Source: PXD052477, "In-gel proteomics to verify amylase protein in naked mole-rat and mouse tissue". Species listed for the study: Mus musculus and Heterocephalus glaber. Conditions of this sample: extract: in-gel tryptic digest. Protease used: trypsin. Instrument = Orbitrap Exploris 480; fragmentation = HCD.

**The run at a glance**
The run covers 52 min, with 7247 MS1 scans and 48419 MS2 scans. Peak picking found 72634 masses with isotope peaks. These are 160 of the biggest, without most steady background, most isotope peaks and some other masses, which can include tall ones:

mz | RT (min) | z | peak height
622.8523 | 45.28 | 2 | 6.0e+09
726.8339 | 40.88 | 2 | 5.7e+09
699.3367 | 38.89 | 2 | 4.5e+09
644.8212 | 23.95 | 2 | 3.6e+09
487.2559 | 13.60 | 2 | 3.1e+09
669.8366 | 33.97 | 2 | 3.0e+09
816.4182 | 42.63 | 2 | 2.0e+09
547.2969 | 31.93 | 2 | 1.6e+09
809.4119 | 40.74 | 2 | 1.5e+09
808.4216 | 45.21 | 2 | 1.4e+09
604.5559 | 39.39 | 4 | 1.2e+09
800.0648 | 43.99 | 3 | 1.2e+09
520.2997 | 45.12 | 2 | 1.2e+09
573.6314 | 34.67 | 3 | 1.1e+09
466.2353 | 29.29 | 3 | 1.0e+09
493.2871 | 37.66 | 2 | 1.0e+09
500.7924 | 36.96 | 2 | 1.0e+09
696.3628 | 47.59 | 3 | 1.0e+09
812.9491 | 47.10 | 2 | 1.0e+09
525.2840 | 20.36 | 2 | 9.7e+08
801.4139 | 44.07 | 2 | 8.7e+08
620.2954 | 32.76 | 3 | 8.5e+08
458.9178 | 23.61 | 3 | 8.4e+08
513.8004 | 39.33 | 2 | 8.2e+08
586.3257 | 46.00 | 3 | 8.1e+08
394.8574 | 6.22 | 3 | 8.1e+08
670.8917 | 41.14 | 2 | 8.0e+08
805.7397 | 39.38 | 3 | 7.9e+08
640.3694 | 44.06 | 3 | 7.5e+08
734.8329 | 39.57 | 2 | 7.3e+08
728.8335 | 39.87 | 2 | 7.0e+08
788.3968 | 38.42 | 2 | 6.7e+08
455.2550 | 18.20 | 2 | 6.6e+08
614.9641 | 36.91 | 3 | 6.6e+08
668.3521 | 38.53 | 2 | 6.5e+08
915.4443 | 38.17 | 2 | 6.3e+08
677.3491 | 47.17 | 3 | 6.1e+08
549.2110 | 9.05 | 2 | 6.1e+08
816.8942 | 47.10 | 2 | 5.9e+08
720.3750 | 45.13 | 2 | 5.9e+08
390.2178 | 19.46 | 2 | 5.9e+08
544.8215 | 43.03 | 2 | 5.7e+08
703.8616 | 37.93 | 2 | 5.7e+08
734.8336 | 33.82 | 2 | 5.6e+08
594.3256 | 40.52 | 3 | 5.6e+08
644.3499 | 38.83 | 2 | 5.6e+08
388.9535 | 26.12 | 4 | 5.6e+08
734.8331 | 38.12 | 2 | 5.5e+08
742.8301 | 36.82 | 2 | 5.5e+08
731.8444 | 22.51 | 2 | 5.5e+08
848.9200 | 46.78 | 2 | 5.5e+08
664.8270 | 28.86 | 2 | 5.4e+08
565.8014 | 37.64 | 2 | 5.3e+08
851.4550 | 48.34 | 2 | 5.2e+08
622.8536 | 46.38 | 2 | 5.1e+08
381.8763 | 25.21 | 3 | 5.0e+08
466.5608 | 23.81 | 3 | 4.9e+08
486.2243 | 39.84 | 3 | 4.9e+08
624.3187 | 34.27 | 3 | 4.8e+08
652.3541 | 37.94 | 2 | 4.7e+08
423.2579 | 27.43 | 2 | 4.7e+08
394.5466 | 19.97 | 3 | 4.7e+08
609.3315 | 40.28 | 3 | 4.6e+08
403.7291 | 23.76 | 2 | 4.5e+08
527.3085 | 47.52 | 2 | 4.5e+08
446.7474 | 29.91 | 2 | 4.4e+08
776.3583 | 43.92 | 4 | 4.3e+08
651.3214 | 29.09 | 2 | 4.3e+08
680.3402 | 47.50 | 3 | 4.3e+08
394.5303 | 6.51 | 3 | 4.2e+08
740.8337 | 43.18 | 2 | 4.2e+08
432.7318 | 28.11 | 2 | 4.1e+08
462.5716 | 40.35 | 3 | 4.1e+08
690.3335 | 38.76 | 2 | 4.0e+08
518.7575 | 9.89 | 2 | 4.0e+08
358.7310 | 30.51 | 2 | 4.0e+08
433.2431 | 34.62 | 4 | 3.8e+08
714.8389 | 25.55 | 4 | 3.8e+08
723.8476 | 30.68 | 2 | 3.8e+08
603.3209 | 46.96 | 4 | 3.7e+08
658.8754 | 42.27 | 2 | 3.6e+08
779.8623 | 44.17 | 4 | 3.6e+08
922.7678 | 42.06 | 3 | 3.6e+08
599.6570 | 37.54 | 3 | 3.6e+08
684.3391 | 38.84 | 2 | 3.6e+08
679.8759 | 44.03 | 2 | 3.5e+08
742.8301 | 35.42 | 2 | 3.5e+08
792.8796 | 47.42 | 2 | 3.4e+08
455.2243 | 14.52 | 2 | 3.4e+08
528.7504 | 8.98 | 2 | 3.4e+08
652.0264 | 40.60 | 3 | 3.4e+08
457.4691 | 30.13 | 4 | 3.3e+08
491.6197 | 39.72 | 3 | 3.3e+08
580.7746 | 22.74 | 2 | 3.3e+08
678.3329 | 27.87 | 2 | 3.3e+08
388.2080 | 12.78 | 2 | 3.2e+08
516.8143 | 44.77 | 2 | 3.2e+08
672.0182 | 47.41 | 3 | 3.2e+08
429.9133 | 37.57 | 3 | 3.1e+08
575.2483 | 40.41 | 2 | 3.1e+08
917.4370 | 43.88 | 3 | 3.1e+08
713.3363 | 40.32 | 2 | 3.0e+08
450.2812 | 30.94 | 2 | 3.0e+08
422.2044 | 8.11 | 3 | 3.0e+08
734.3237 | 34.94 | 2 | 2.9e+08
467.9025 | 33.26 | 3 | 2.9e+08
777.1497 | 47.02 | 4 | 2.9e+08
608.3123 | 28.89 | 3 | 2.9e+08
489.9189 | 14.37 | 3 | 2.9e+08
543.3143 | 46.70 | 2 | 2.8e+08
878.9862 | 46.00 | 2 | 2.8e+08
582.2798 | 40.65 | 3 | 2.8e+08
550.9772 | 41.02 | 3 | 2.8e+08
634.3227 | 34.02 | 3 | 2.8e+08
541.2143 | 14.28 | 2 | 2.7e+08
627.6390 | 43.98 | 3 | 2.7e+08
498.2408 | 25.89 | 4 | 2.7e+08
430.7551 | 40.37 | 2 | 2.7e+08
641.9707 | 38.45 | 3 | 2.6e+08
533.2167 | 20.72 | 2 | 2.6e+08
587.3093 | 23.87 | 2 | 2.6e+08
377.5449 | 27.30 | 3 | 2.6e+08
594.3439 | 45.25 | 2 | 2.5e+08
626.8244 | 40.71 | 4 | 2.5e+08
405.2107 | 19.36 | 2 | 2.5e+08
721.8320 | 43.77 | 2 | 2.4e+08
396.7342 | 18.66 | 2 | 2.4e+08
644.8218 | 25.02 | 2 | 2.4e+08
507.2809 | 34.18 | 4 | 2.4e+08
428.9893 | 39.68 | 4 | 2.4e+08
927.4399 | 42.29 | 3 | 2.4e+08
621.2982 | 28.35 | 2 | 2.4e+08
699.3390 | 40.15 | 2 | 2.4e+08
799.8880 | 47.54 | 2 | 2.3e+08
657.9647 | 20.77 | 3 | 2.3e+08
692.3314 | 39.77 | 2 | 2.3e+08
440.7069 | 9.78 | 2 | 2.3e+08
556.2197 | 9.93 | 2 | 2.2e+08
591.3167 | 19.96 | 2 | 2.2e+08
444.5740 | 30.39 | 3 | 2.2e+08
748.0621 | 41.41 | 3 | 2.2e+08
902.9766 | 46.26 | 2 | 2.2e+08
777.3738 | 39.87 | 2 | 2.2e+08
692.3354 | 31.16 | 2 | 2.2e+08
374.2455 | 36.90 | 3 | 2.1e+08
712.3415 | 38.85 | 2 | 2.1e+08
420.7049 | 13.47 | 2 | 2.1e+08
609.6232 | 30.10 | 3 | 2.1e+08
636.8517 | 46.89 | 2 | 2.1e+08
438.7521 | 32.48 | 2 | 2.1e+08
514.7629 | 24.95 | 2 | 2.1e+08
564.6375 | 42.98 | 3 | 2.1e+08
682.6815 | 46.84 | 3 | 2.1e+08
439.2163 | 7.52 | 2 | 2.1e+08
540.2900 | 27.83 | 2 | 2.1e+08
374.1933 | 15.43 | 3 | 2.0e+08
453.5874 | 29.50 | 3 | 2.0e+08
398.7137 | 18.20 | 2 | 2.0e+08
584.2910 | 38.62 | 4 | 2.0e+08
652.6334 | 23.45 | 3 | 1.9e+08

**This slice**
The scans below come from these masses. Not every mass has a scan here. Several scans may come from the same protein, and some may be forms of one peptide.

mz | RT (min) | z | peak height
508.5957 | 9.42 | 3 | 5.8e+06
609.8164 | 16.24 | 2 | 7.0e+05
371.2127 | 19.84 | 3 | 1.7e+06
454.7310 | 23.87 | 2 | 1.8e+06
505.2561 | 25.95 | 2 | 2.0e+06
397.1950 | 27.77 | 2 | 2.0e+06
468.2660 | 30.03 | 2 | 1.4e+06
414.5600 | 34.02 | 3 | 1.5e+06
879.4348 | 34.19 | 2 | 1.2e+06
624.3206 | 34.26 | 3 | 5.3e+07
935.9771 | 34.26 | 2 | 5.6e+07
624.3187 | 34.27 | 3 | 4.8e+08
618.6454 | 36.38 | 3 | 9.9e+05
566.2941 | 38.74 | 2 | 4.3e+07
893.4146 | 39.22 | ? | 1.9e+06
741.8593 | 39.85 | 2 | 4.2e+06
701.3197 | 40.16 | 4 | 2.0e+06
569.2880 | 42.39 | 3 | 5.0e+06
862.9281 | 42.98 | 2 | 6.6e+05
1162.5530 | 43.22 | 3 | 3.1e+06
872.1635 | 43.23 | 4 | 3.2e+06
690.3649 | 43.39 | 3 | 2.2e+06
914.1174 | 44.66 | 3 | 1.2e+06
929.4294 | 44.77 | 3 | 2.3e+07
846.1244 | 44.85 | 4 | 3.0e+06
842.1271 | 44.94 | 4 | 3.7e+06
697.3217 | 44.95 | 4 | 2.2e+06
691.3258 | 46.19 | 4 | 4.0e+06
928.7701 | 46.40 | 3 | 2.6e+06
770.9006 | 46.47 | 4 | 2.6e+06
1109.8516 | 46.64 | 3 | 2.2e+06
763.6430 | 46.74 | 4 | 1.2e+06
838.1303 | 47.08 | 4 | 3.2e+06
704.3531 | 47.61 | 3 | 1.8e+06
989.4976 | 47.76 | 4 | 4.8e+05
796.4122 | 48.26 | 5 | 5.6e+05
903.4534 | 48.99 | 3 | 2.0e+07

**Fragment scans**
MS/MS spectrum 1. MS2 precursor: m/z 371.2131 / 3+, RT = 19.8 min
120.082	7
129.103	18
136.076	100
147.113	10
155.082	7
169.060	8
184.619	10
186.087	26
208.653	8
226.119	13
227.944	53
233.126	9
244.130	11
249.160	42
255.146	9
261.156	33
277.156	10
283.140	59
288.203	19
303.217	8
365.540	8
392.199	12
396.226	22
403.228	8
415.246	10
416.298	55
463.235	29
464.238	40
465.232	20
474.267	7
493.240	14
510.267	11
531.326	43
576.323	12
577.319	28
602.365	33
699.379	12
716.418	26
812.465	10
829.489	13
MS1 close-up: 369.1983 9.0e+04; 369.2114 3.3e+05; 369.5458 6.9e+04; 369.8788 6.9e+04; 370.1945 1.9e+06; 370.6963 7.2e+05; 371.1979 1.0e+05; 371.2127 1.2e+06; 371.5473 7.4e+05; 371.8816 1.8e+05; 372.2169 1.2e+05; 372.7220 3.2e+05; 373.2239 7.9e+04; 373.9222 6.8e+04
Fragment annotation: y1-H2O 129.103; y1 147.113; b2 155.082; internal GQ 186.087; y3^2 208.653; a3 255.146; b3 283.140; y2 303.217; prec-NH3^3 365.540; b4 396.226; y7^2 415.246; y3 416.298; b5-NH3 493.240; b5 510.267; y4 531.326; y5 602.365; y6-NH3 699.379; y7-NH3 812.465; y7 829.489
First choice: PGQLNADLRK, probability 99%

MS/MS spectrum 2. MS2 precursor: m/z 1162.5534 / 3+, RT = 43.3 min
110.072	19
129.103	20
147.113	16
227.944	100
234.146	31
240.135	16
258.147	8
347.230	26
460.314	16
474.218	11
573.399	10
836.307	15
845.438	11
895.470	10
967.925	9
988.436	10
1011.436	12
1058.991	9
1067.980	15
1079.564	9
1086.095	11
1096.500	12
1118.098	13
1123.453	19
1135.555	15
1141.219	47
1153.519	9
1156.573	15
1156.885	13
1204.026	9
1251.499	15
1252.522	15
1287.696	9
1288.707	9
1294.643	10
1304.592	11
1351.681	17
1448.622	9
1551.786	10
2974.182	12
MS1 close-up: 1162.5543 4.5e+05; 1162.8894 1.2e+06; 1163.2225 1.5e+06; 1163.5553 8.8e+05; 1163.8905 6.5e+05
Fragment annotation: imm H 110.072; y1-H2O 129.103; y1 147.113; y2 234.146; b2-H2O 240.135; b2 258.147; y3 347.230; y4 460.314; b4 474.218; y5 573.399; b7 836.307; y19^2 895.470; b16^2 967.925; b17^2 1011.436; b18-H2O^2 1058.991; b18^2 1067.980; y11 1079.564; b19^2 1096.500; y23^2 1118.098; b9 1123.453; prec-CH4SO^3 1141.219; b21^2 1153.519; prec-NH3^3 1156.885; b22^2 1204.026; b10 1251.499; y15-CH4SO 1287.696; y15-CH4SO M+1 1288.707; y14 1294.643; b25^2 1304.592; y15 1351.681; b28-NH3^2 1448.622; y17 1551.786
First choice: KESESC(cam)DC(pam)LQGFQLTHSLGGGTGSGM(ox)GTLLISK, probability 75% / something else, probability 25%

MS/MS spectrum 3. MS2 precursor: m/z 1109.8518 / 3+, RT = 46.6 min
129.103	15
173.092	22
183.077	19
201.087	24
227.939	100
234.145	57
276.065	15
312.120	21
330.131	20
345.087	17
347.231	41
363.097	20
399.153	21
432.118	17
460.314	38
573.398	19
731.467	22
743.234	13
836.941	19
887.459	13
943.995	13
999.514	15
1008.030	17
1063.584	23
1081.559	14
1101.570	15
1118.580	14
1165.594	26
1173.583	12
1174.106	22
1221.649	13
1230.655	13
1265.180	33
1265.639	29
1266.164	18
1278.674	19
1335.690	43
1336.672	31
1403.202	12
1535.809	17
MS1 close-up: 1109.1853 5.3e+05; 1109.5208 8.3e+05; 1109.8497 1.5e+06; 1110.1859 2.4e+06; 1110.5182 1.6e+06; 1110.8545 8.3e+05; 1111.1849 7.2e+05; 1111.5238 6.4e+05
Fragment annotation: y1-H2O 129.103; y2 234.145; internal C(cam)D 276.065; internal SC(cam)D-H2O 345.087; y3 347.231; internal SC(cam)D 363.097; y4 460.314; y5 573.398; y7 731.467; y18^2 836.941; y19^2 887.459; y20^2 943.995; y21-NH3^2 999.514; y21^2 1008.030; y11 1063.584; y22^2 1081.559; y23-NH3^2 1101.570; y24-NH3^2 1165.594; y24^2 1174.106; y13 1221.649; y25^2 1230.655; y14 1278.674; y15 1335.690; y17 1535.809
First choice: ESESC(cam)DC(cam)LQGFQLTHSLGGGTGSGMGTLLISK, probability 99%

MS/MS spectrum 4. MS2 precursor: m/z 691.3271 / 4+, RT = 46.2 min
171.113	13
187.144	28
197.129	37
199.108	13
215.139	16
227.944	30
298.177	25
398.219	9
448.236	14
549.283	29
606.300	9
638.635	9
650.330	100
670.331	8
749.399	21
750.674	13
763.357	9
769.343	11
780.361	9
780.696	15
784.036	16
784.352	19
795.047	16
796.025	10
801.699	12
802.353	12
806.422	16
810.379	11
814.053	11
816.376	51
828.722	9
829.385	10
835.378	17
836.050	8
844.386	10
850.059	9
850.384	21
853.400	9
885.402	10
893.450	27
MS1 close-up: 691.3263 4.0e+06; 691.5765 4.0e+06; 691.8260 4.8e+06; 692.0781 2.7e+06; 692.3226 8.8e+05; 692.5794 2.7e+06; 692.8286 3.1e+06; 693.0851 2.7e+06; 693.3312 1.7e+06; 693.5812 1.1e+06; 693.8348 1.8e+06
Fragment annotation: internal TP-CO 171.113; a2 187.144; b2-H2O 197.129; internal TP 199.108; b2 215.139; b3-H2O 298.177; y3 448.236; y4 549.283; y5 650.330; y6 749.399; y7 806.422; y22^3 816.376; y23^3 850.059; b16-NH3^2 853.400; y8 893.450
First choice: LTTPTYGDLNHLVSATM(ox)SGVTTC(cam)LR, carrying a calcium ion in place of two protons (+37.947 Da) at an undetermined site, probability 40% / something else, probability 60%

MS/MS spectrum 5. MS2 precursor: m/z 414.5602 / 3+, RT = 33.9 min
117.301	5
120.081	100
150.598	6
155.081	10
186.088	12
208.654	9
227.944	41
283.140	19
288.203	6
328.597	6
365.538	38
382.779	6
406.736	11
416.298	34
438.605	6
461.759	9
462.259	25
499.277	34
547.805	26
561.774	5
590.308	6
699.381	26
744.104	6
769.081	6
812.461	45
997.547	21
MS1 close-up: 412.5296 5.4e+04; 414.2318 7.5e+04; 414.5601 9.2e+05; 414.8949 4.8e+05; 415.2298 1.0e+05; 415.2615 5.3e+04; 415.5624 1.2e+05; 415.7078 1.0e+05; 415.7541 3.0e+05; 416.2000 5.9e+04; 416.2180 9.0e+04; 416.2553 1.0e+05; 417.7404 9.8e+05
Fragment annotation: imm F 120.081; internal PG 155.081; internal GQ 186.088; y3^2 208.654; internal PGQ 283.140; y10^3 365.538; y7^2 406.736; y3 416.298; y8-H2O^2 461.759; y8-NH3^2 462.259; y9^2 499.277; y10^2 547.805; y6 699.381; y7 812.461; y9 997.547
First choice: FPGQLN(-nh3)ADLRK, probability 70% / something else, probability 30%

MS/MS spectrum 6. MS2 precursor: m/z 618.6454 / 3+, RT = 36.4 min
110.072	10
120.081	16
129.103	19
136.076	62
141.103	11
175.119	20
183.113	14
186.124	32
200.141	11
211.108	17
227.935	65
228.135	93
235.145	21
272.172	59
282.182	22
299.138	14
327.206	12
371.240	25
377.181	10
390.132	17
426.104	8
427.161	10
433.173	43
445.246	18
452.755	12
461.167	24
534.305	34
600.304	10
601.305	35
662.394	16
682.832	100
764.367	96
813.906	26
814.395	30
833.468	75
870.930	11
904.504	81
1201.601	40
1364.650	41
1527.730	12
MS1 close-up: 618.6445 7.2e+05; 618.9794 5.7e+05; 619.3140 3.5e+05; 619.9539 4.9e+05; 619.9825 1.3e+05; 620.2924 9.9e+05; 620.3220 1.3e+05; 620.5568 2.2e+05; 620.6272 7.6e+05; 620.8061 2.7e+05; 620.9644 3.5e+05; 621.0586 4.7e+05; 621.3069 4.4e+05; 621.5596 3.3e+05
Fragment annotation: imm Y 136.076; y1 175.119; y3^2 186.124; a2 200.141; b2-NH3 211.108; b2 228.135; y2 272.172; b3 327.206; y3 371.240; internal NVY 377.181; internal YN(-nh3)E 390.132; y8^2 452.755; internal YN(-nh3)EA 461.167; y4 534.305; y11^2 601.305; y5 662.394; y12^2 682.832; y13^2 764.367; y14^2 813.906; y7 833.468; y15^2 870.930; y8 904.504; y11 1201.601; y12 1364.650; y13 1527.730
First choice: INVYYN(-nh3)EAAGNKYVPR, probability 70% / something else, probability 30%

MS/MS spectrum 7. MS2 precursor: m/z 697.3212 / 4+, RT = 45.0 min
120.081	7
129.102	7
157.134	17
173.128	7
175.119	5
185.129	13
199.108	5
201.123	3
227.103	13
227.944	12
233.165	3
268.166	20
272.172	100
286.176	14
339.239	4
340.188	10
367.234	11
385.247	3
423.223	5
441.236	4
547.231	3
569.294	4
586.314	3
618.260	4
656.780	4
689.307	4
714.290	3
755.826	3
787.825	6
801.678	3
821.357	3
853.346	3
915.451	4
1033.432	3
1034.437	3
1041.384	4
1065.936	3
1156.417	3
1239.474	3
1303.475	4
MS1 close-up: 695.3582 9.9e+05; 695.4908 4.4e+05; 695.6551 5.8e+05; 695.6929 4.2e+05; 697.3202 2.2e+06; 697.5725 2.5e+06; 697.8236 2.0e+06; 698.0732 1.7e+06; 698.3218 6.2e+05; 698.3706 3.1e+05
Fragment annotation: imm F 120.081; a2 157.134; internal TV-CO 173.128; y1 175.119; b2 185.129; internal PE-CO 199.108; internal TV 201.123; internal PE 227.103; b3-H2O 268.166; y2 272.172; b3 286.176; internal PEL 340.188; b4-H2O 367.234; b4 385.247; internal PELT 441.236; y4 547.231; internal PELTQ 569.294; y11^2 656.780; y6 689.307; y12^2 714.290; y13-CH4SO^2 755.826; y13^2 787.825; y14^2 853.346
First choice: ALTVPELTQQMFDSKNM(ox)M(ox)AAC(cam)DPR, probability 99%

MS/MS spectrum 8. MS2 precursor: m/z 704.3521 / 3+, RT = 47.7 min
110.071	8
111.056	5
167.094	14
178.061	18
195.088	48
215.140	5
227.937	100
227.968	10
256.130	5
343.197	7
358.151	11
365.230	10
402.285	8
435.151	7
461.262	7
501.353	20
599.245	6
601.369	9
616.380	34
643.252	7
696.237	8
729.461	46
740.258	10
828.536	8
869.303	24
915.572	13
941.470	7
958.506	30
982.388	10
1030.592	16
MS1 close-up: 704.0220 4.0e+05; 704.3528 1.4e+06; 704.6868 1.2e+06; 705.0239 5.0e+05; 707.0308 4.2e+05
Fragment annotation: imm H 110.071; a2 167.094; b2 195.088; b3 358.151; y6^2 365.230; y3 402.285; b8^2 435.151; y4 501.353; y5 616.380; y6 729.461; b7 740.258; y7 828.536; b8 869.303; y8 915.572; b9 982.388; y9 1030.592
First choice: GHYTEGAELVDSVLDVVRK, carrying an aluminium ion in place of three protons (+23.958 Da) at an undetermined site, probability 90%

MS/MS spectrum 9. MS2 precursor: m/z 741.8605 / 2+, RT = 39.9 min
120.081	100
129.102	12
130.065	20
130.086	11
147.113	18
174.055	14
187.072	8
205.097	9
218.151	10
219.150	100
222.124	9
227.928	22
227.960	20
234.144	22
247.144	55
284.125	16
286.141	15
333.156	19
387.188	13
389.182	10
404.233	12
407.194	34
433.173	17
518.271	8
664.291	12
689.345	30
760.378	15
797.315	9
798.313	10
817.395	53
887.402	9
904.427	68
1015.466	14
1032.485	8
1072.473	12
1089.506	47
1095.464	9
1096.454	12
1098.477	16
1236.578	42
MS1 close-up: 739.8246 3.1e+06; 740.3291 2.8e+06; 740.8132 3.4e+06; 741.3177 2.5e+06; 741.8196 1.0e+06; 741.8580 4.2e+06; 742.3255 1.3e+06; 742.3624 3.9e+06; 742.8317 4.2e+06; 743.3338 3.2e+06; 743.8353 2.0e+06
Fragment annotation: imm F 120.081; y1-H2O 129.102; y1-NH3 130.086; y1 147.113; internal FG 205.097; y2 218.151; a2 219.150; b2 247.144; internal FGQ 333.156; y3 404.233; y4 518.271; y6 689.345; y7 760.378; y8 817.395; y9-NH3 887.402; y9 904.427; y10-NH3 1015.466; y10 1032.485; y11-NH3 1072.473; y11 1089.506; y12 1236.578
First choice: FVFGQSGAGNNWAK, probability 99%

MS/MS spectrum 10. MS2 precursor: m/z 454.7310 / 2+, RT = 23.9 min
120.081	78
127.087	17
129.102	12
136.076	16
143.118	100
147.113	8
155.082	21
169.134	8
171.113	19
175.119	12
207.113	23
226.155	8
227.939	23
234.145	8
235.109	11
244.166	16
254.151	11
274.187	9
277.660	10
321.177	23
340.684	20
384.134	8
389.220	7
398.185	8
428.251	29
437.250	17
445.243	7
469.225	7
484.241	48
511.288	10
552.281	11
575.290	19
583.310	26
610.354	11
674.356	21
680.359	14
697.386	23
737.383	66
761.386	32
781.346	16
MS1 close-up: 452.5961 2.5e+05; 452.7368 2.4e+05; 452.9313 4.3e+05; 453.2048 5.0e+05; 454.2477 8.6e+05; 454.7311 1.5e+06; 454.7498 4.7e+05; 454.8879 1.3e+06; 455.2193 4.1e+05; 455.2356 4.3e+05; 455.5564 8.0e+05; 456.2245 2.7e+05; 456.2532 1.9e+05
Fragment annotation: imm F 120.081; y1-H2O 129.102; y1 147.113; a2 207.113; y2-H2O 226.155; b2 235.109; y2 244.166; y4 428.251; y5-CH4SO 511.288; y5 575.290; y6-CH4SO 610.354; y6 674.356; y7-CH4SO 697.386; y7 761.386
First choice: FSVM(ox)PSPK, probability 99%

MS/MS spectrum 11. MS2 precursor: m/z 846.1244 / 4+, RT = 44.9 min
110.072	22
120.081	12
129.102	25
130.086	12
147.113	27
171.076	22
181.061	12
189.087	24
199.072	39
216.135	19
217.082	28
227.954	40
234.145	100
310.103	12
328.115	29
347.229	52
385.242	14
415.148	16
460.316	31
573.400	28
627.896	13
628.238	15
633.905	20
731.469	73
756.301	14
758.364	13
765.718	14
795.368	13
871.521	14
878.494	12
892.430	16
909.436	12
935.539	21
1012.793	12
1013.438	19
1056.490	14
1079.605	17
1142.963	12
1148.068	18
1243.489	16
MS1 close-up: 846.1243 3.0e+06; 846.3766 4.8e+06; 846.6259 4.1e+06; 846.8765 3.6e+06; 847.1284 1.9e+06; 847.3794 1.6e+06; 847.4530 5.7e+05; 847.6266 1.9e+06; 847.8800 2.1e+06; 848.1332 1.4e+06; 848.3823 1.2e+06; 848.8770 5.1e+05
Fragment annotation: no assignments
First choice: no reliable match

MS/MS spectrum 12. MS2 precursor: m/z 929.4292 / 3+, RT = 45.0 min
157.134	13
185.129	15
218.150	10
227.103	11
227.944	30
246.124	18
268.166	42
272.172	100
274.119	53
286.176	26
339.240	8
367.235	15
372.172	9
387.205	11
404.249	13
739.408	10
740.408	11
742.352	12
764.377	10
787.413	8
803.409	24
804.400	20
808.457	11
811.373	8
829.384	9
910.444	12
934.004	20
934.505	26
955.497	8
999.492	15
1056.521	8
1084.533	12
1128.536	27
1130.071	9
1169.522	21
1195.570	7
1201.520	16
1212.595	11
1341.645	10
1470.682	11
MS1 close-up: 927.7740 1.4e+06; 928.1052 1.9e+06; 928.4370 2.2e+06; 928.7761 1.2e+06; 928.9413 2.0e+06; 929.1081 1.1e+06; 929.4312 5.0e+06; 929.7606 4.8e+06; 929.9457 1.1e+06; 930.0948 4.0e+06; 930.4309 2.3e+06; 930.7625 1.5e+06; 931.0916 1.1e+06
Fragment annotation: a2 157.134; b2 185.129; internal PE 227.103; b3-H2O 268.166; y2 272.172; y4^2 274.119; b3 286.176; b4-H2O 367.235; y20-CH4SO^2 1169.522; y20^2 1201.520
First choice: ALTVPELTQQMFDSKNM(ox)M(ox)AAC(cam)DPR, probability 35% / ALTVPELTQQM(ox)FDSKNM(ox)MAAC(cam)DPR, probability 25% / ALTVPELTQQM(ox)FDSKNMM(ox)AAC(cam)DPR, probability 25%
The fragments leave the site open.

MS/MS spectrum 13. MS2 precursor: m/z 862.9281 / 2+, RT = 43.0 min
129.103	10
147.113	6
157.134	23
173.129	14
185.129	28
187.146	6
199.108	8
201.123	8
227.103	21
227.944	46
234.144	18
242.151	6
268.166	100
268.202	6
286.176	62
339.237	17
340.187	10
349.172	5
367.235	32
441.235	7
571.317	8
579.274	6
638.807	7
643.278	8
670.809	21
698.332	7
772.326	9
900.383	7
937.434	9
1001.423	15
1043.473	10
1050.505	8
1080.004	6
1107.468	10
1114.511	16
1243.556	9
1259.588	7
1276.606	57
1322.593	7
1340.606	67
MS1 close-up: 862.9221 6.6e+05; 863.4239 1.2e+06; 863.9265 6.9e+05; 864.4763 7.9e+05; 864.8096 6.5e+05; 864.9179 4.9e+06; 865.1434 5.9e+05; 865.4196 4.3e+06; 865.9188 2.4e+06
Fragment annotation: y1-H2O 129.103; y1 147.113; a2 157.134; internal TV-CO 173.129; b2 185.129; internal PE-CO 199.108; internal TV 201.123; internal PE 227.103; y2 234.144; b3-H2O 268.166; b3 286.176; internal PEL 340.187; y3 349.172; b4-H2O 367.235; internal PELT 441.235; y11-CH4SO^2 638.807; y5 643.278; y11^2 670.809; internal PELTQQ(deam) 698.332; y6 772.326; y7 900.383; y8-CH4SO 937.434; y8 1001.423; y9-CH4SO 1050.505; y9 1114.511; y10 1243.556; y11-CH4SO 1276.606; y11-H2O 1322.593; y11 1340.606
First choice: ALTVPELTQQ(deam)M(ox)FDSK, probability 90% / ALTVPELTQ(deam)QM(ox)FDSK, probability 10%
The fragments leave the site open.

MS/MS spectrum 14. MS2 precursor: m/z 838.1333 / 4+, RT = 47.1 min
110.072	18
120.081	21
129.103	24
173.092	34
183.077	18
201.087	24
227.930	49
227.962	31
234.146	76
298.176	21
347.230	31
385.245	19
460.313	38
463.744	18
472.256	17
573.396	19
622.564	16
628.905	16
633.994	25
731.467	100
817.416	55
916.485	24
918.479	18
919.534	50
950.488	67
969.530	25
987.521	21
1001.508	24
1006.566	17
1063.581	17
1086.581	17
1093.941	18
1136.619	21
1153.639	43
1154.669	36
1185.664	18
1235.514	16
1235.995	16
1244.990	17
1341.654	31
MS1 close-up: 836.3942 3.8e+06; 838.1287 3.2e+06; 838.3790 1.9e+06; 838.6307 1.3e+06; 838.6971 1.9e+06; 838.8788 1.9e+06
Fragment annotation: imm H 110.072; imm F 120.081; y1-H2O 129.103; y2 234.146; y3 347.230; internal GTLL 385.245; y4 460.313; y5 573.396; y7 731.467; y9 919.534; y10 1006.566; y11 1063.581; b24-H2O^2 1235.514; b24-NH3^2 1235.995
First choice: ESESC(cam)DC(cam)LQGFQLTHSLGGGTGSGMGTLLISK with a sodium ion in place of a proton (+21.982 Da); the site is not settled, probability 40% / something else, probability 60%

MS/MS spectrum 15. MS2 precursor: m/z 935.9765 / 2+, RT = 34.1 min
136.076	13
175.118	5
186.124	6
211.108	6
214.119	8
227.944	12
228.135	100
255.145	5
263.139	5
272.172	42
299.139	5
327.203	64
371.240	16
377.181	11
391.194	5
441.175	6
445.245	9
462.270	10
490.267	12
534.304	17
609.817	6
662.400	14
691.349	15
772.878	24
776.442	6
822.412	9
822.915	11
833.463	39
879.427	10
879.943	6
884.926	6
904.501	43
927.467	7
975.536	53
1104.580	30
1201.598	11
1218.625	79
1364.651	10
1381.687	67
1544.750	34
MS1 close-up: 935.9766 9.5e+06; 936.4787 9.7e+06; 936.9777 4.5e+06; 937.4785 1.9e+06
Fragment annotation: imm Y 136.076; y1 175.118; internal NV-CO 186.124; b2-NH3 211.108; internal NV 214.119; b2 228.135; y2-NH3 255.145; internal VY 263.139; y2 272.172; b3 327.203; y3 371.240; internal NVY 377.181; internal YYN 441.175; a4 462.270; b4 490.267; y4 534.304; y11^2 609.817; y5 662.400; y12^2 691.349; y13^2 772.878; y6 776.442; y14^2 822.412; y14^2 M+1 822.915; y7 833.463; y15^2 879.427; y8 904.501; prec-NH3^2 927.467; y9 975.536; y10 1104.580; y11-NH3 1201.598; y11 1218.625; y12-NH3 1364.651; y12 1381.687; y13 1544.750
First choice: INVYYNEAAGNKYVPR, probability 99%

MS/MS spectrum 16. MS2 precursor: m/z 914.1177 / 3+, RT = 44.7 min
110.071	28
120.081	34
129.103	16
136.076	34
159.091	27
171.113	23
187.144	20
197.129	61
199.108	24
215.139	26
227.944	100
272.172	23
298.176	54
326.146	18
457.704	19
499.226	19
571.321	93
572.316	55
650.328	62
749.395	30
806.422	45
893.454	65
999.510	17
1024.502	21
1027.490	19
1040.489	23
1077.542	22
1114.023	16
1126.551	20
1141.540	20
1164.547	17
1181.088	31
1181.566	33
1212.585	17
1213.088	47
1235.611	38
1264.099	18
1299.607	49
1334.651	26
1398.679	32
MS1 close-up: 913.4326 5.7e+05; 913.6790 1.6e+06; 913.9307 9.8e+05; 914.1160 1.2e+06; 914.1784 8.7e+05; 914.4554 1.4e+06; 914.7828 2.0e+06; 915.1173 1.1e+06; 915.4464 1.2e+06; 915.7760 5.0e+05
Fragment annotation: imm H 110.071; imm Y 136.076; internal TP-CO 171.113; a2 187.144; b2-H2O 197.129; internal TP 199.108; b2 215.139; b3-H2O 298.176; y5 650.328; y6 749.395; y7 806.422; y8 893.454; y9 1040.489; y10-CH4SO 1077.542; y20^2 1114.023; y10 1141.540; y21^2 1164.547; y22-CH4SO^2 1181.088; y11 1212.585; y22^2 1213.088; y12-CH4SO 1235.611; y12 1299.607; y13 1398.679
First choice: LTTPTYGDLNH(ox)LVSATM(ox)SGVTTC(cam)LR, probability 30% / LTTP(ox)TYGDLNHLVSATM(ox)SGVTTC(cam)LR, probability 25% / something else, probability 45%
The fragments leave the site open.

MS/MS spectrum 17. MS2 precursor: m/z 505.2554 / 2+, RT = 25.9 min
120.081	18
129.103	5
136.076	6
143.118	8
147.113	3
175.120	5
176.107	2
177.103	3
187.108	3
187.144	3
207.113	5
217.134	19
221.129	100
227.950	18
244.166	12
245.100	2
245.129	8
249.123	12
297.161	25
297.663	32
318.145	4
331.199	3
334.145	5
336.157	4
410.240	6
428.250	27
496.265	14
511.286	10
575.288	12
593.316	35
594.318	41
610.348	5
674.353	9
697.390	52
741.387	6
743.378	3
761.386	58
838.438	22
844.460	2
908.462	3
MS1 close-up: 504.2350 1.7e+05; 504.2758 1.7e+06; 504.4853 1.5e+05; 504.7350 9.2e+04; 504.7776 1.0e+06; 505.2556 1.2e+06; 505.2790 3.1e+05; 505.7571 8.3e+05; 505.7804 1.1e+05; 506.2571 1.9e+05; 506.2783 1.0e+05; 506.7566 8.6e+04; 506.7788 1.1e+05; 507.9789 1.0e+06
Relative to scan 10, this peptide measures about 101.05 Da heavier. Recurring here: scan 10's y1, y2, y4, y5, y6 and y7. Moved by the same mass: scan 10's b2 to 336.157 (b3 here).
Fragment annotation: imm F 120.081; y1-H2O 129.103; y1 147.113; internal SV 187.108; a2 221.129; y2 244.166; b2 249.123; b3-H2O 318.145; y3 331.199; internal SVM(ox) 334.145; b3 336.157; y4-H2O 410.240; y4 428.250; y5-CH4SO 511.286; y5 575.288; y6 674.353; y7-CH4SO 697.390; y7-H2O 743.378; y7 761.386; y8-CH4SO 844.460; y8 908.462
First choice: TFSVM(ox)PSPK, probability 99%

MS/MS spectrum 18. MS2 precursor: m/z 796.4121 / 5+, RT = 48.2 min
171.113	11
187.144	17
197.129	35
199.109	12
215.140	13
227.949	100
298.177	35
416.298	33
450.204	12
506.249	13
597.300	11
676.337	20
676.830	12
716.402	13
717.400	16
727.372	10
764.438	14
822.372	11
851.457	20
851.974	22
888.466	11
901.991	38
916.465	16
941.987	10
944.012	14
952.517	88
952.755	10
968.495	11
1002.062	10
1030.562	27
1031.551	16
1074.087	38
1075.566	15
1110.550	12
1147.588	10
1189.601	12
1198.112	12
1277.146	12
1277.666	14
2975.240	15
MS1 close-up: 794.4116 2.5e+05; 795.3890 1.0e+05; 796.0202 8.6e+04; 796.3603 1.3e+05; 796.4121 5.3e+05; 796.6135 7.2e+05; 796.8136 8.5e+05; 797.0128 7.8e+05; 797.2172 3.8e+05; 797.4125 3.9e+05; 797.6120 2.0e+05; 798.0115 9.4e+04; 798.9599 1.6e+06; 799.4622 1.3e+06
Fragment annotation: internal TP-CO 171.113; a2 187.144; b2-H2O 197.129; internal TP 199.109; b2 215.140; b3-H2O 298.177; y3 416.298; y6 716.402; y13^2 764.438; y14^2 851.457; y15^2 901.991; b17^2 916.465; y16-NH3^2 944.012; y16^2 952.517; y17^2 1002.062; y18^2 1030.562; y19^2 1074.087; y20^2 1147.588; y21-NH3^2 1189.601; y21^2 1198.112; y23^2 1277.146
First choice: LTTPTYGDLNHLVSATM(ox)SGVTTC(pam)LRFPGQLNADLRK, probability 40% / something else, probability 60%

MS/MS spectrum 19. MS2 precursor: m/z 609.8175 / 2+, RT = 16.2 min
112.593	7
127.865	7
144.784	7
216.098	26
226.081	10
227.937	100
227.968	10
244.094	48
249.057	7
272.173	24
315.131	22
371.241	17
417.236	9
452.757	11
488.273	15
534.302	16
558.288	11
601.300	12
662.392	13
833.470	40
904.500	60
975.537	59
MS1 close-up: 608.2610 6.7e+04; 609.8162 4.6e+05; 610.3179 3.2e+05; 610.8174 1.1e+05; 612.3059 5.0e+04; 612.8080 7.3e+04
Compared with scan 15, this peptide measures about 652.32 Da lighter. Shared peaks include that scan's y2, y3, y4, y5, y7, y8 and y9.
Fragment annotation: a2 216.098; b2-H2O 226.081; b2 244.094; y2 272.173; b3 315.131; y3 371.241; y7^2 417.236; y8^2 452.757; y9^2 488.273; y4 534.302; prec-NH3^2 601.300; y5 662.392; y7 833.470; y8 904.500; y9 975.537
First choice: NEAAGNKYVPR, probability 99%

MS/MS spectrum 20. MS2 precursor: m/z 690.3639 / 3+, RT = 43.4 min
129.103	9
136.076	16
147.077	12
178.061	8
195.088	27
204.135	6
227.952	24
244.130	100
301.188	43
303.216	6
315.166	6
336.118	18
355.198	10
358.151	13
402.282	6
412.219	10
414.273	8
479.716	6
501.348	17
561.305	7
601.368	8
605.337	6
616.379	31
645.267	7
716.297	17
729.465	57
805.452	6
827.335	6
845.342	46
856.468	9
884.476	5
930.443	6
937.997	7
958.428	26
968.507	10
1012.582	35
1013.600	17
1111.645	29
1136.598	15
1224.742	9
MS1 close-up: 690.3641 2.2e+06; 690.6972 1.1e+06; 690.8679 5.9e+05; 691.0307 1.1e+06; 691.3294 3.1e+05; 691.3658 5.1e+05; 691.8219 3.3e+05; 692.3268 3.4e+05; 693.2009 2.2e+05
Fragment annotation: y1-H2O 129.103; imm Y 136.076; b2 195.088; y2 303.216; b3 358.151; y3 402.282; b9^2 479.716; y4 501.348; y5 616.379; b6 645.267; b7 716.297; y6 729.465; b8-H2O 827.335; b8 845.342; y16^2 856.468; y17^2 937.997; b9 958.428; y9 1012.582; y10 1111.645; y11 1224.742
First choice: GHYTEGAELVDS(-h2o)VLDVVRK, probability 50% / GHYTEGAELVD(-h2o)SVLDVVRK, probability 40%
The fragments leave the site open.

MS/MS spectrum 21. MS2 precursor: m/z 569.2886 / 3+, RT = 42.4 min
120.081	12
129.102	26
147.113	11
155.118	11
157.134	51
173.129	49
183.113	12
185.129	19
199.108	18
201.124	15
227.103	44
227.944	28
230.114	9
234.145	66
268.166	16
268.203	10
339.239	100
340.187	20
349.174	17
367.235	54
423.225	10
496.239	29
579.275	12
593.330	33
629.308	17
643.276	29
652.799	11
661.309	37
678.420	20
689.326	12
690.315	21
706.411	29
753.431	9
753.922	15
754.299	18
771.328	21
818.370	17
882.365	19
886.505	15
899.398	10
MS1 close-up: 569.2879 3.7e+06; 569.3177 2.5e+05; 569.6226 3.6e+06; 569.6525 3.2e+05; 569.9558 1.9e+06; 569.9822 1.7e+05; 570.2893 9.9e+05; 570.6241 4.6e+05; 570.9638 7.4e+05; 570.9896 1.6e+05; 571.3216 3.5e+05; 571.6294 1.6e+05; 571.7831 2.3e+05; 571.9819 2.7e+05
Against scan 13, this peptide measures about 19.00 Da lighter. The peaks in common include that scan's b2, y1, y2, y3 and y5. Shifted by that mass, divided by the ion's charge: that scan's y11^2 to 661.309.
Fragment annotation: imm F 120.081; y1-H2O 129.102; y1 147.113; a2 157.134; internal TV-CO 173.129; internal TV-H2O 183.113; b2 185.129; internal TV 201.124; internal TQ 230.114; y2 234.145; b3-H2O 268.166; y3 349.174; b4-H2O 367.235; internal PE(-h2o)LT 423.225; y4 496.239; y5-CH4SO 579.275; b6 593.330; y11-CH4SO^2 629.308; y5 643.276; y11-NH3^2 652.799; y11^2 661.309; a7 678.420; b7 706.411; y6-NH3 754.299; y6 771.328; y7-NH3 882.365; y7 899.398
First choice: ALTVPE(-h2o)LTQQM(ox)FDSK, probability 65% / ALTVPELT(-h2o)QQM(ox)FDSK, probability 15% / something else, probability 20%
The fragments leave the site open.

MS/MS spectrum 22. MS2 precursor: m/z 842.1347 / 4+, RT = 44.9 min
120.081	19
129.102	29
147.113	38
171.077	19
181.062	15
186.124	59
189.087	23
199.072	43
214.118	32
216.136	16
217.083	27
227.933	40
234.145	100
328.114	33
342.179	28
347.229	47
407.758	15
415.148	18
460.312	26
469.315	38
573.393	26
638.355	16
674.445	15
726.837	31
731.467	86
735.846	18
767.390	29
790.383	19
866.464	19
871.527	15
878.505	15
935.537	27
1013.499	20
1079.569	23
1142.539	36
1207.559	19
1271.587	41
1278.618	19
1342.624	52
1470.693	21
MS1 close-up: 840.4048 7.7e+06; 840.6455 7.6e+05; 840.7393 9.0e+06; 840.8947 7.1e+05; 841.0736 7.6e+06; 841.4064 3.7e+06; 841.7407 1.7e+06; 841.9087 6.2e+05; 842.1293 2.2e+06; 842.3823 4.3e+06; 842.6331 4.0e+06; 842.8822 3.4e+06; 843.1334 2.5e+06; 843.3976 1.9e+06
Fragment annotation: imm F 120.081; y1-H2O 129.102; y1 147.113; a2 189.087; b2-H2O 199.072; y2-H2O 216.136; b2 217.083; y2 234.145; b3-H2O 328.114; y3 347.229; b4-H2O 415.148; y4 460.312; y5 573.393; y6 674.445; y7 731.467; y17-H2O^2 767.390; y9-CH4SO 871.527; y8 878.505; y9 935.537; y11 1079.569
First choice: ESESC(cam)DC(cam)LQGFQLTHSLGGGTGSGM(ox)GTLLISK with a sodium ion in place of a proton (+21.982 Da) (unlocalised), probability 40% / something else, probability 60%

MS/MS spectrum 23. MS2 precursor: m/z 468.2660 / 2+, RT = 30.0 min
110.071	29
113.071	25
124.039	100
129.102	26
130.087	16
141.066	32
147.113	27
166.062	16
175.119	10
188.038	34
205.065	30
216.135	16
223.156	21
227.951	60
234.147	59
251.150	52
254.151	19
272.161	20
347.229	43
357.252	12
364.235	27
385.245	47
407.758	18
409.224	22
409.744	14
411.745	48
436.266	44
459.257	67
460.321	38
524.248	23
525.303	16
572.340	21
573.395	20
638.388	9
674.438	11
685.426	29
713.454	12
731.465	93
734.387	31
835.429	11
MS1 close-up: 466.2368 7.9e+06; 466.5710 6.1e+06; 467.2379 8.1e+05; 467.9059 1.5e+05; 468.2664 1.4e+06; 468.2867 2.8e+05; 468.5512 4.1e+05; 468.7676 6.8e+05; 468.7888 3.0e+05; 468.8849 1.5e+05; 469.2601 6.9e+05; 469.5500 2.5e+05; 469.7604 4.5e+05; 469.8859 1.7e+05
Relative to scan 3, this peptide measures about 2392.02 Da lighter. Shared peaks include that scan's y2, y3, y4, y5 and y7.
Fragment annotation: y1-H2O 129.102; y1-NH3 130.087; b2-CH4SO 141.066; y1 147.113; b2 205.065; y2-H2O 216.135; y2 234.147; internal GTL-H2O 254.151; internal GTL 272.161; y3 347.229; internal GTLL 385.245; prec-CH4SO^2 436.266; prec-H2O^2 459.257; y4 460.321; b6-CH4SO 525.303; y5 573.395; b7-CH4SO 638.388; y6 674.438; y7-H2O 713.454; y7 731.465
First choice: GM(ox)GTLLISK, probability 99%

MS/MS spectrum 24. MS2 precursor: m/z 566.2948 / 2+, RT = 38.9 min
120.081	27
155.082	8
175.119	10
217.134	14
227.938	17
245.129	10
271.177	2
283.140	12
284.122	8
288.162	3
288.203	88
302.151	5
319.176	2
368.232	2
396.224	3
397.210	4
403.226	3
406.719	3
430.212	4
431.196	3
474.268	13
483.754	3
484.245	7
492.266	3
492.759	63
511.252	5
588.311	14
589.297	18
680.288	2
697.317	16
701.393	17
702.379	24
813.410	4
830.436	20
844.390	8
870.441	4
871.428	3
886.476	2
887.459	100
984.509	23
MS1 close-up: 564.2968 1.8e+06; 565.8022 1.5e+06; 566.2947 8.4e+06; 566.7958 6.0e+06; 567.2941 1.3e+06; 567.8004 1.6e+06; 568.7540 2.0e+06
Fragment annotation: imm F 120.081; internal PG 155.082; y1 175.119; a2 217.134; b2 245.129; y2-NH3 271.177; internal PGQ 283.140; y2 288.203; b3 302.151; internal PGQL 396.224; y3 403.226; y7-H2O^2 406.719; b4 430.212; y4 474.268; y9-H2O^2 483.754; y9-NH3^2 484.245; y9^2 492.759; internal PGQLN(deam) 511.252; y5 589.297; y6 702.379; y7-NH3 813.410; y7 830.436; b8 844.390; y8-NH3 870.441; y8 887.459; y9 984.509
First choice: FPGQLN(deam)ADLR, probability 90% / FPGQ(deam)LNADLR, probability 5%
The fragments leave the site open.

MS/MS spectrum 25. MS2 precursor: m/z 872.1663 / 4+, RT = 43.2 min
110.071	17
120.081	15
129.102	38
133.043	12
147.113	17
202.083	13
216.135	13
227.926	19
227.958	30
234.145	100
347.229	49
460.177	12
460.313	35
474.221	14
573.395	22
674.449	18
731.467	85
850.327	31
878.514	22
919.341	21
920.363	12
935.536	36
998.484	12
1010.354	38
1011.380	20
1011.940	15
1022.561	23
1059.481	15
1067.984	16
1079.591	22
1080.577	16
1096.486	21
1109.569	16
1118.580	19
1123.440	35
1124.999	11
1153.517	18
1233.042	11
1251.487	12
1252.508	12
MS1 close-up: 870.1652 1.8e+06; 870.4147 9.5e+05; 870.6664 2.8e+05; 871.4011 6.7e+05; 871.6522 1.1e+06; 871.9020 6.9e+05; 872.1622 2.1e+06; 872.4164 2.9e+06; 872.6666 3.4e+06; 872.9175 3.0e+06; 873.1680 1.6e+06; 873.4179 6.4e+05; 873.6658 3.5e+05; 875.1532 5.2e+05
Compared with scan 23, the neutral mass is about 2550.12 Da heavier. Recurring here: scan 23's y1, y2, y3, y4, y5, y6 and y7.
Fragment annotation: imm H 110.071; imm F 120.081; y1-H2O 129.102; imm C(cam) 133.043; y1 147.113; internal GSG 202.083; y2-H2O 216.135; y2 234.145; y3 347.229; y4 460.313; b4 474.221; y5 573.395; y6 674.449; y7 731.467; b7 850.327; y8 878.514; y9 935.536; b8 1010.354; y10 1022.561; b18-NH3^2 1059.481; b18^2 1067.984; y11 1079.591; y22-H2O^2 1080.577; b19^2 1096.486; y23-NH3^2 1109.569; b9 1123.440; b20^2 1124.999; b21^2 1153.517; b10 1251.487
First choice: KESESC(pam)DC(cam)LQGFQLTHSLGGGTGSGM(ox)GTLLISK, probability 70% / something else, probability 30%

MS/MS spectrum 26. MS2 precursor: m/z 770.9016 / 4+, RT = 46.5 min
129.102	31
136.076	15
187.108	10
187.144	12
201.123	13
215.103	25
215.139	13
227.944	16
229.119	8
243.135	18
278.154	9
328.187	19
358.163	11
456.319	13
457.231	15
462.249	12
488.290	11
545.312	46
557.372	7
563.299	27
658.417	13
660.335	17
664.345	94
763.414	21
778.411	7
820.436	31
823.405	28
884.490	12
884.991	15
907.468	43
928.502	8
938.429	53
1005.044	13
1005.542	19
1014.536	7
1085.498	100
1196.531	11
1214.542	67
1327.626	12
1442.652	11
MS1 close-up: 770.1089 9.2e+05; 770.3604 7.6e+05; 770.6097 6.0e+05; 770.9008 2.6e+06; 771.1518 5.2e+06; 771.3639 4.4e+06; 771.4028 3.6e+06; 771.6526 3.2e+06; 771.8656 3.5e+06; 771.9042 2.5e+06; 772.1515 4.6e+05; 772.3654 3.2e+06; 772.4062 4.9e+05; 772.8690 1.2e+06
Fragment annotation: imm Y 136.076; internal VS 187.108; a2 187.144; internal VT 201.123; b2 215.139; internal DL 229.119; b4 456.319; y3 462.249; b5 557.372; y4 563.299; b6 658.417; y5 664.345; y6 763.414; b14^2 778.411; y7 820.436; y15-NH3^2 823.405; b16^2 884.490; b16^2 M+1 884.991; y8 907.468; b19-H2O^2 1005.044; b19-NH3^2 1005.542
First choice: TLKLTTPTYGDLNHLVSATM(ox)SGVTTC(pam)LR, probability 40% / something else, probability 60%

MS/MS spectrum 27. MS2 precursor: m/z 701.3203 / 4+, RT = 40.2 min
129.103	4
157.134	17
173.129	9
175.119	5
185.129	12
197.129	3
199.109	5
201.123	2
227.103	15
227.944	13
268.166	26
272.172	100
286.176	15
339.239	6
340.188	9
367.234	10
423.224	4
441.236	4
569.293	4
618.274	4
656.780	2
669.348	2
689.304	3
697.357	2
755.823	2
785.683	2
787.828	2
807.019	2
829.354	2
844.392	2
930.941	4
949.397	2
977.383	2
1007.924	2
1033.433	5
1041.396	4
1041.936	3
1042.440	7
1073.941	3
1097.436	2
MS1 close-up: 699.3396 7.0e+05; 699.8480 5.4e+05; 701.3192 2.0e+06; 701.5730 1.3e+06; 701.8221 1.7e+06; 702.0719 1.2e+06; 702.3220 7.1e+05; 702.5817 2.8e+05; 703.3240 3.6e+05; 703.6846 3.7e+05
Fragment annotation: a2 157.134; internal TV-CO 173.129; y1 175.119; b2 185.129; internal VP 197.129; internal PE-CO 199.109; internal TV 201.123; internal PE 227.103; b3-H2O 268.166; y2 272.172; b3 286.176; internal PEL 340.188; b4-H2O 367.234; internal PELT 441.236; internal PELTQ 569.293; y5 618.274; y11^2 656.780; y6 689.304; internal PELTQQ 697.357; y13^2 787.828; y9 1097.436
First choice: ALTVPELTQQM(ox)FDSKNMM(diox)AAC(cam)DPR, probability 25% / ALTVPELTQQM(ox)FDSKNM(diox)MAAC(cam)DPR, probability 15% / something else, probability 60%
The fragments leave the site open.

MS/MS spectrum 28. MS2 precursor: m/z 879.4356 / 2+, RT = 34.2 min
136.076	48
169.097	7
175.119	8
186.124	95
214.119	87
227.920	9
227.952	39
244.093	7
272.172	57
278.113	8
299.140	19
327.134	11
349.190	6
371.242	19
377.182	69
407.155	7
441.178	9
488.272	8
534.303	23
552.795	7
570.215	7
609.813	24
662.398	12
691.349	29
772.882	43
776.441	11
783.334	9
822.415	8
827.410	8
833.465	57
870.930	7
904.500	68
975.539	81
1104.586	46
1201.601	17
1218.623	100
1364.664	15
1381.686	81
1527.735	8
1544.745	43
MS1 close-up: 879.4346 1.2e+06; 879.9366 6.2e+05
Relative to scan 15, the neutral mass is about 113.08 Da lighter. Shared peaks include scan 15's y10, y11, y11^2, y12, y12^2, y13, y13^2 and y14^2. Moved by the same mass: that scan's b3 to 214.119 (b2 here), b4 to 377.182 (b3 here).
Fragment annotation: imm Y 136.076; y1 175.119; a2 186.124; b2 214.119; internal NE 244.093; y2 272.172; internal YN 278.113; internal YY-CO 299.140; internal YY 327.134; a3 349.190; y3 371.242; b3 377.182; internal YNE 407.155; internal YYN 441.178; y9^2 488.272; y4 534.303; y10^2 552.795; y11^2 609.813; y5 662.398; y12^2 691.349; y13^2 772.882; y6 776.441; b6 783.334; y14^2 822.415; y7 833.465; prec-NH3^2 870.930; y8 904.500; y9 975.539; y10 1104.586; y11-NH3 1201.601; y11 1218.623; y12-NH3 1364.664; y12 1381.686; y13-NH3 1527.735; y13 1544.745
First choice: NVYYNEAAGNKYVPR, probability 99%

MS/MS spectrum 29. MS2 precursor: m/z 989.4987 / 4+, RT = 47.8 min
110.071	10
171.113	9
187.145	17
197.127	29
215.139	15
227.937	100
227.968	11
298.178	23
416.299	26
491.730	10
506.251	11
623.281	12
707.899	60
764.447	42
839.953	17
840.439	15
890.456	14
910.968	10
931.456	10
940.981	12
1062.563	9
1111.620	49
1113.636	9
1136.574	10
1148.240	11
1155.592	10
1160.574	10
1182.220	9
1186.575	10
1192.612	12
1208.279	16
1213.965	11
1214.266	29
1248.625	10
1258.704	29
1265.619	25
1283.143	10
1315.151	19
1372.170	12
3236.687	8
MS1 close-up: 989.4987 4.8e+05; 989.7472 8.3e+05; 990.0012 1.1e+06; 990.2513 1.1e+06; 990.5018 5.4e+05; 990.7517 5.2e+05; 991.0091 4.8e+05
Fragment annotation: imm H 110.071; a2 187.145; b2-H2O 197.127; b2 215.139; b3-H2O 298.178; y3 416.299; y12^2 707.899; y13^2 764.447; y14^2 839.953; y15^2 890.456; y16^2 940.981; y19^2 1062.563; y10 1111.620; y21^2 1186.575; y11 1258.704; y23^2 1265.619; y24^2 1315.151
First choice: LTTPTYGDLNHLVSATM(ox)SGVTTC(triox)LRFPGQLNADLRK, probability 40% / something else, probability 60%

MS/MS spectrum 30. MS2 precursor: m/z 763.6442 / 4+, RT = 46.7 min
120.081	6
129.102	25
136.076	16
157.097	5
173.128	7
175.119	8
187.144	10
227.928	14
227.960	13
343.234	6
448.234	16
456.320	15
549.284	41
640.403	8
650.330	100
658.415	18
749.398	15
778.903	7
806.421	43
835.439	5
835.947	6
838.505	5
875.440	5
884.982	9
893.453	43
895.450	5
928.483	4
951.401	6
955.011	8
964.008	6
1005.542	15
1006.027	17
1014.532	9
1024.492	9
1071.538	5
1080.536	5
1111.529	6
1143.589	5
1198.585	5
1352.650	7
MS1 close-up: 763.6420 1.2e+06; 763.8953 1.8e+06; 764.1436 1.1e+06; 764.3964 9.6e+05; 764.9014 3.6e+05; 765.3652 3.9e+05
Fragment annotation: internal GV-CO 129.102; imm Y 136.076; internal GV 157.097; y1 175.119; a2 187.144; b3 343.234; y3 448.234; b4 456.320; y4 549.284; b6-H2O 640.403; y5 650.330; b6 658.415; y6 749.398; b14^2 778.903; y7 806.421; b15^2 835.439; b15^2 M+1 835.947; b8-H2O 838.505; y8-H2O 875.440; b16^2 884.982; y8 893.453; b18-H2O^2 955.011; b18^2 964.008; b19-NH3^2 1006.027; b19^2 1014.532; y9 1024.492; b20-NH3^2 1071.538
First choice: TLKLTTPTYGDLN(deam)HLVSATMSGVTTC(cam)LR, probability 90%

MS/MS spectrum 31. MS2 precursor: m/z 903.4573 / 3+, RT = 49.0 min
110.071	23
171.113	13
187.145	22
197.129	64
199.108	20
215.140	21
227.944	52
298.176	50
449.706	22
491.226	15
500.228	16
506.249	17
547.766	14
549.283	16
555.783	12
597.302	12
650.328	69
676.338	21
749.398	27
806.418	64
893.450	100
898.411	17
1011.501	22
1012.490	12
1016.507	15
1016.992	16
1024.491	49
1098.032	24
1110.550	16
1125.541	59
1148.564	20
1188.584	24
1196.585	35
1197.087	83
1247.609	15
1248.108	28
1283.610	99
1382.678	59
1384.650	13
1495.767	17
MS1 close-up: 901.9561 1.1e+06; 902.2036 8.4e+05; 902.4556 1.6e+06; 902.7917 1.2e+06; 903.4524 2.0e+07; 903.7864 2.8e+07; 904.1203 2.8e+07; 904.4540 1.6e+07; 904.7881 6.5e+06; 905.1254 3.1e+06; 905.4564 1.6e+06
Against scan 30, this peptide measures about 343.20 Da lighter. Shared peaks include that scan's y4, y5, y6, y7, y8 and y9.
Fragment annotation: imm H 110.071; internal TP-CO 171.113; a2 187.145; b2-H2O 197.129; internal TP 199.108; b2 215.140; b3-H2O 298.176; y4 549.283; y5 650.328; y6 749.398; y7 806.418; y8 893.450; y19^2 1016.507; y9 1024.491; y20^2 1098.032; y10 1125.541; y21^2 1148.564; y22-NH3^2 1188.584; y11 1196.585; y22^2 1197.087; y23^2 1247.609; y23^2 M+1 1248.108; y12 1283.610; y13 1382.678; y14 1495.767
First choice: LTTPTYGDLNHLVSATMSGVTTC(cam)LR, probability 90%

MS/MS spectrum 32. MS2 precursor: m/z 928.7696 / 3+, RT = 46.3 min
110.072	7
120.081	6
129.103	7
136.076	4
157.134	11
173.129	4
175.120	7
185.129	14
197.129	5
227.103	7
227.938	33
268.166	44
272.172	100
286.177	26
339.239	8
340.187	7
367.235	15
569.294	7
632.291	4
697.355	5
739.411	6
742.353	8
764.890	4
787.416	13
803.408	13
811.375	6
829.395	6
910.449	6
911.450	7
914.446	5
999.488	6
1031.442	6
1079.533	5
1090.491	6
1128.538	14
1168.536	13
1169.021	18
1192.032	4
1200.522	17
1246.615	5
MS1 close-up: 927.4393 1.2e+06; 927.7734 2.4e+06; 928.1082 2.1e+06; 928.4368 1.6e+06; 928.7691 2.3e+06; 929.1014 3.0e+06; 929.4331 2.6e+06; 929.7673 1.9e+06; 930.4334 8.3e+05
Fragment annotation: no assignments
First choice: none found

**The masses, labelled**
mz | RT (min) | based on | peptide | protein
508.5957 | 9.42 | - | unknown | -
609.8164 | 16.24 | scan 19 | NEAAGNKYVPR | Tubb2a
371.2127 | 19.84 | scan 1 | PGQLNADLRK | Tubb2a (or a close relative)
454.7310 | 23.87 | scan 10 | FSVM(ox)PSPK | Tubb2a (or a close relative)
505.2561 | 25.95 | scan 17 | TFSVM(ox)PSPK | Tubb2a (or a close relative)
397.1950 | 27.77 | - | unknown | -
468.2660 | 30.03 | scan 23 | GM(ox)GTLLISK | Tubb2a (or a close relative)
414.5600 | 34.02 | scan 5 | FPGQLN(-nh3)ADLRK (uncertain) | Tubb2a (or a close relative), if the peptide is right
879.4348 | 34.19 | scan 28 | NVYYNEAAGNKYVPR | Tubb2a
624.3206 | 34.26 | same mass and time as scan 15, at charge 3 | INVYYNEAAGNKYVPR | Tubb2a
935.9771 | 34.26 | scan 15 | INVYYNEAAGNKYVPR | Tubb2a
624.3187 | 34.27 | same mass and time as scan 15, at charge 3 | INVYYNEAAGNKYVPR | Tubb2a
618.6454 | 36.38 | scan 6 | INVYYN(-nh3)EAAGNKYVPR (uncertain) | Tubb2a, if the peptide is right
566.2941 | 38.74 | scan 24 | FPGQLN(deam)ADLR (site uncertain) | Tubb2a (or a close relative)
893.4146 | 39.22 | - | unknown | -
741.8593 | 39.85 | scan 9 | FVFGQSGAGNNWAK | Tubb2a (or a close relative)
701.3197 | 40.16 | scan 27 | ALTVPELTQQM(ox)FDSKNMM(diox)AAC(cam)DPR (only a guess) | Tubb2a (or a close relative), if the peptide is right
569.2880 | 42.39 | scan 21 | ALTVPE(-h2o)LTQQM(ox)FDSK (site uncertain) | Tubb2a (or a close relative)
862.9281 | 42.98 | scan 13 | ALTVPELTQQ(deam)M(ox)FDSK (site uncertain) | Tubb2a (or a close relative)
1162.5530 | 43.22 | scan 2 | KESESC(cam)DC(pam)LQGFQLTHSLGGGTGSGM(ox)GTLLISK (uncertain) | Tubb2a (or a close relative), if the peptide is right
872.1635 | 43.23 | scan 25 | KESESC(pam)DC(cam)LQGFQLTHSLGGGTGSGM(ox)GTLLISK (uncertain) | Tubb2a (or a close relative), if the peptide is right
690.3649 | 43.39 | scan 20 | GHYTEGAELVDS(-h2o)VLDVVRK (site uncertain) | Tubb2a (or a close relative)
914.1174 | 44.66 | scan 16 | LTTPTYGDLNH(ox)LVSATM(ox)SGVTTC(cam)LR (only a guess) | Tubb2a (or a close relative), if the peptide is right
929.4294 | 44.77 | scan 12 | ALTVPELTQQMFDSKNM(ox)M(ox)AAC(cam)DPR (site uncertain) | Tubb2a (or a close relative)
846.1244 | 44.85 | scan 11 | unknown | -
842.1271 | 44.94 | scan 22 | ESESC(cam)DC(cam)LQGFQLTHSLGGGTGSGM(ox)GTLLISK with a sodium ion in place of a proton (+21.982 Da) (unlocalised) (only a guess) | Tubb2a (or a close relative), if the peptide is right
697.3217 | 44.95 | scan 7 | ALTVPELTQQMFDSKNM(ox)M(ox)AAC(cam)DPR | Tubb2a (or a close relative)
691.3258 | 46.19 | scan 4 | LTTPTYGDLNHLVSATM(ox)SGVTTC(cam)LR with a calcium ion in place of two protons (+37.947 Da); the site is not settled (only a guess) | Tubb2a (or a close relative), if the peptide is right
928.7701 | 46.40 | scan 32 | unknown | -
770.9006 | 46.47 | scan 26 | TLKLTTPTYGDLNHLVSATM(ox)SGVTTC(pam)LR (only a guess) | Tubb2a (or a close relative), if the peptide is right
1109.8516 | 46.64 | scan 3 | ESESC(cam)DC(cam)LQGFQLTHSLGGGTGSGMGTLLISK | Tubb2a (or a close relative)
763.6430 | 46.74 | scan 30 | TLKLTTPTYGDLN(deam)HLVSATMSGVTTC(cam)LR | Tubb2a (or a close relative)
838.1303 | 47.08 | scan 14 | ESESC(cam)DC(cam)LQGFQLTHSLGGGTGSGMGTLLISK with a sodium ion in place of a proton (+21.982 Da); the site is not settled (only a guess) | Tubb2a (or a close relative), if the peptide is right
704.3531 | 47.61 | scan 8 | GHYTEGAELVDSVLDVVRK with an aluminium ion in place of three protons (+23.958 Da); the site is not settled | Tubb2a (or a close relative)
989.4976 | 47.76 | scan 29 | LTTPTYGDLNHLVSATM(ox)SGVTTC(triox)LRFPGQLNADLRK (only a guess) | Tubb2a (or a close relative), if the peptide is right
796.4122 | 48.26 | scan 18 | LTTPTYGDLNHLVSATM(ox)SGVTTC(pam)LRFPGQLNADLRK (only a guess) | Tubb2a (or a close relative), if the peptide is right
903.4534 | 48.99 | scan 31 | LTTPTYGDLNHLVSATMSGVTTC(cam)LR | Tubb2a (or a close relative)

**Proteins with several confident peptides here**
- Scans 1, 3, 7, 8, 9, 10, 12, 13, 15, 17, 19, 20, 21, 23, 24, 28, 30 and 31: 15 peptides of Tubulin beta-2A chain (Tubb2a, Q7TMM9, Mus musculus). These scans cover residues 47-62, 90-154, 166-174, 214-252 and 283-306 of its 445 residues. 12 of the peptides could also come from a close relative. Scans 2, 4, 5, 6, 14, 16, 18, 22, 25, 26, 27 and 29 may belong here too.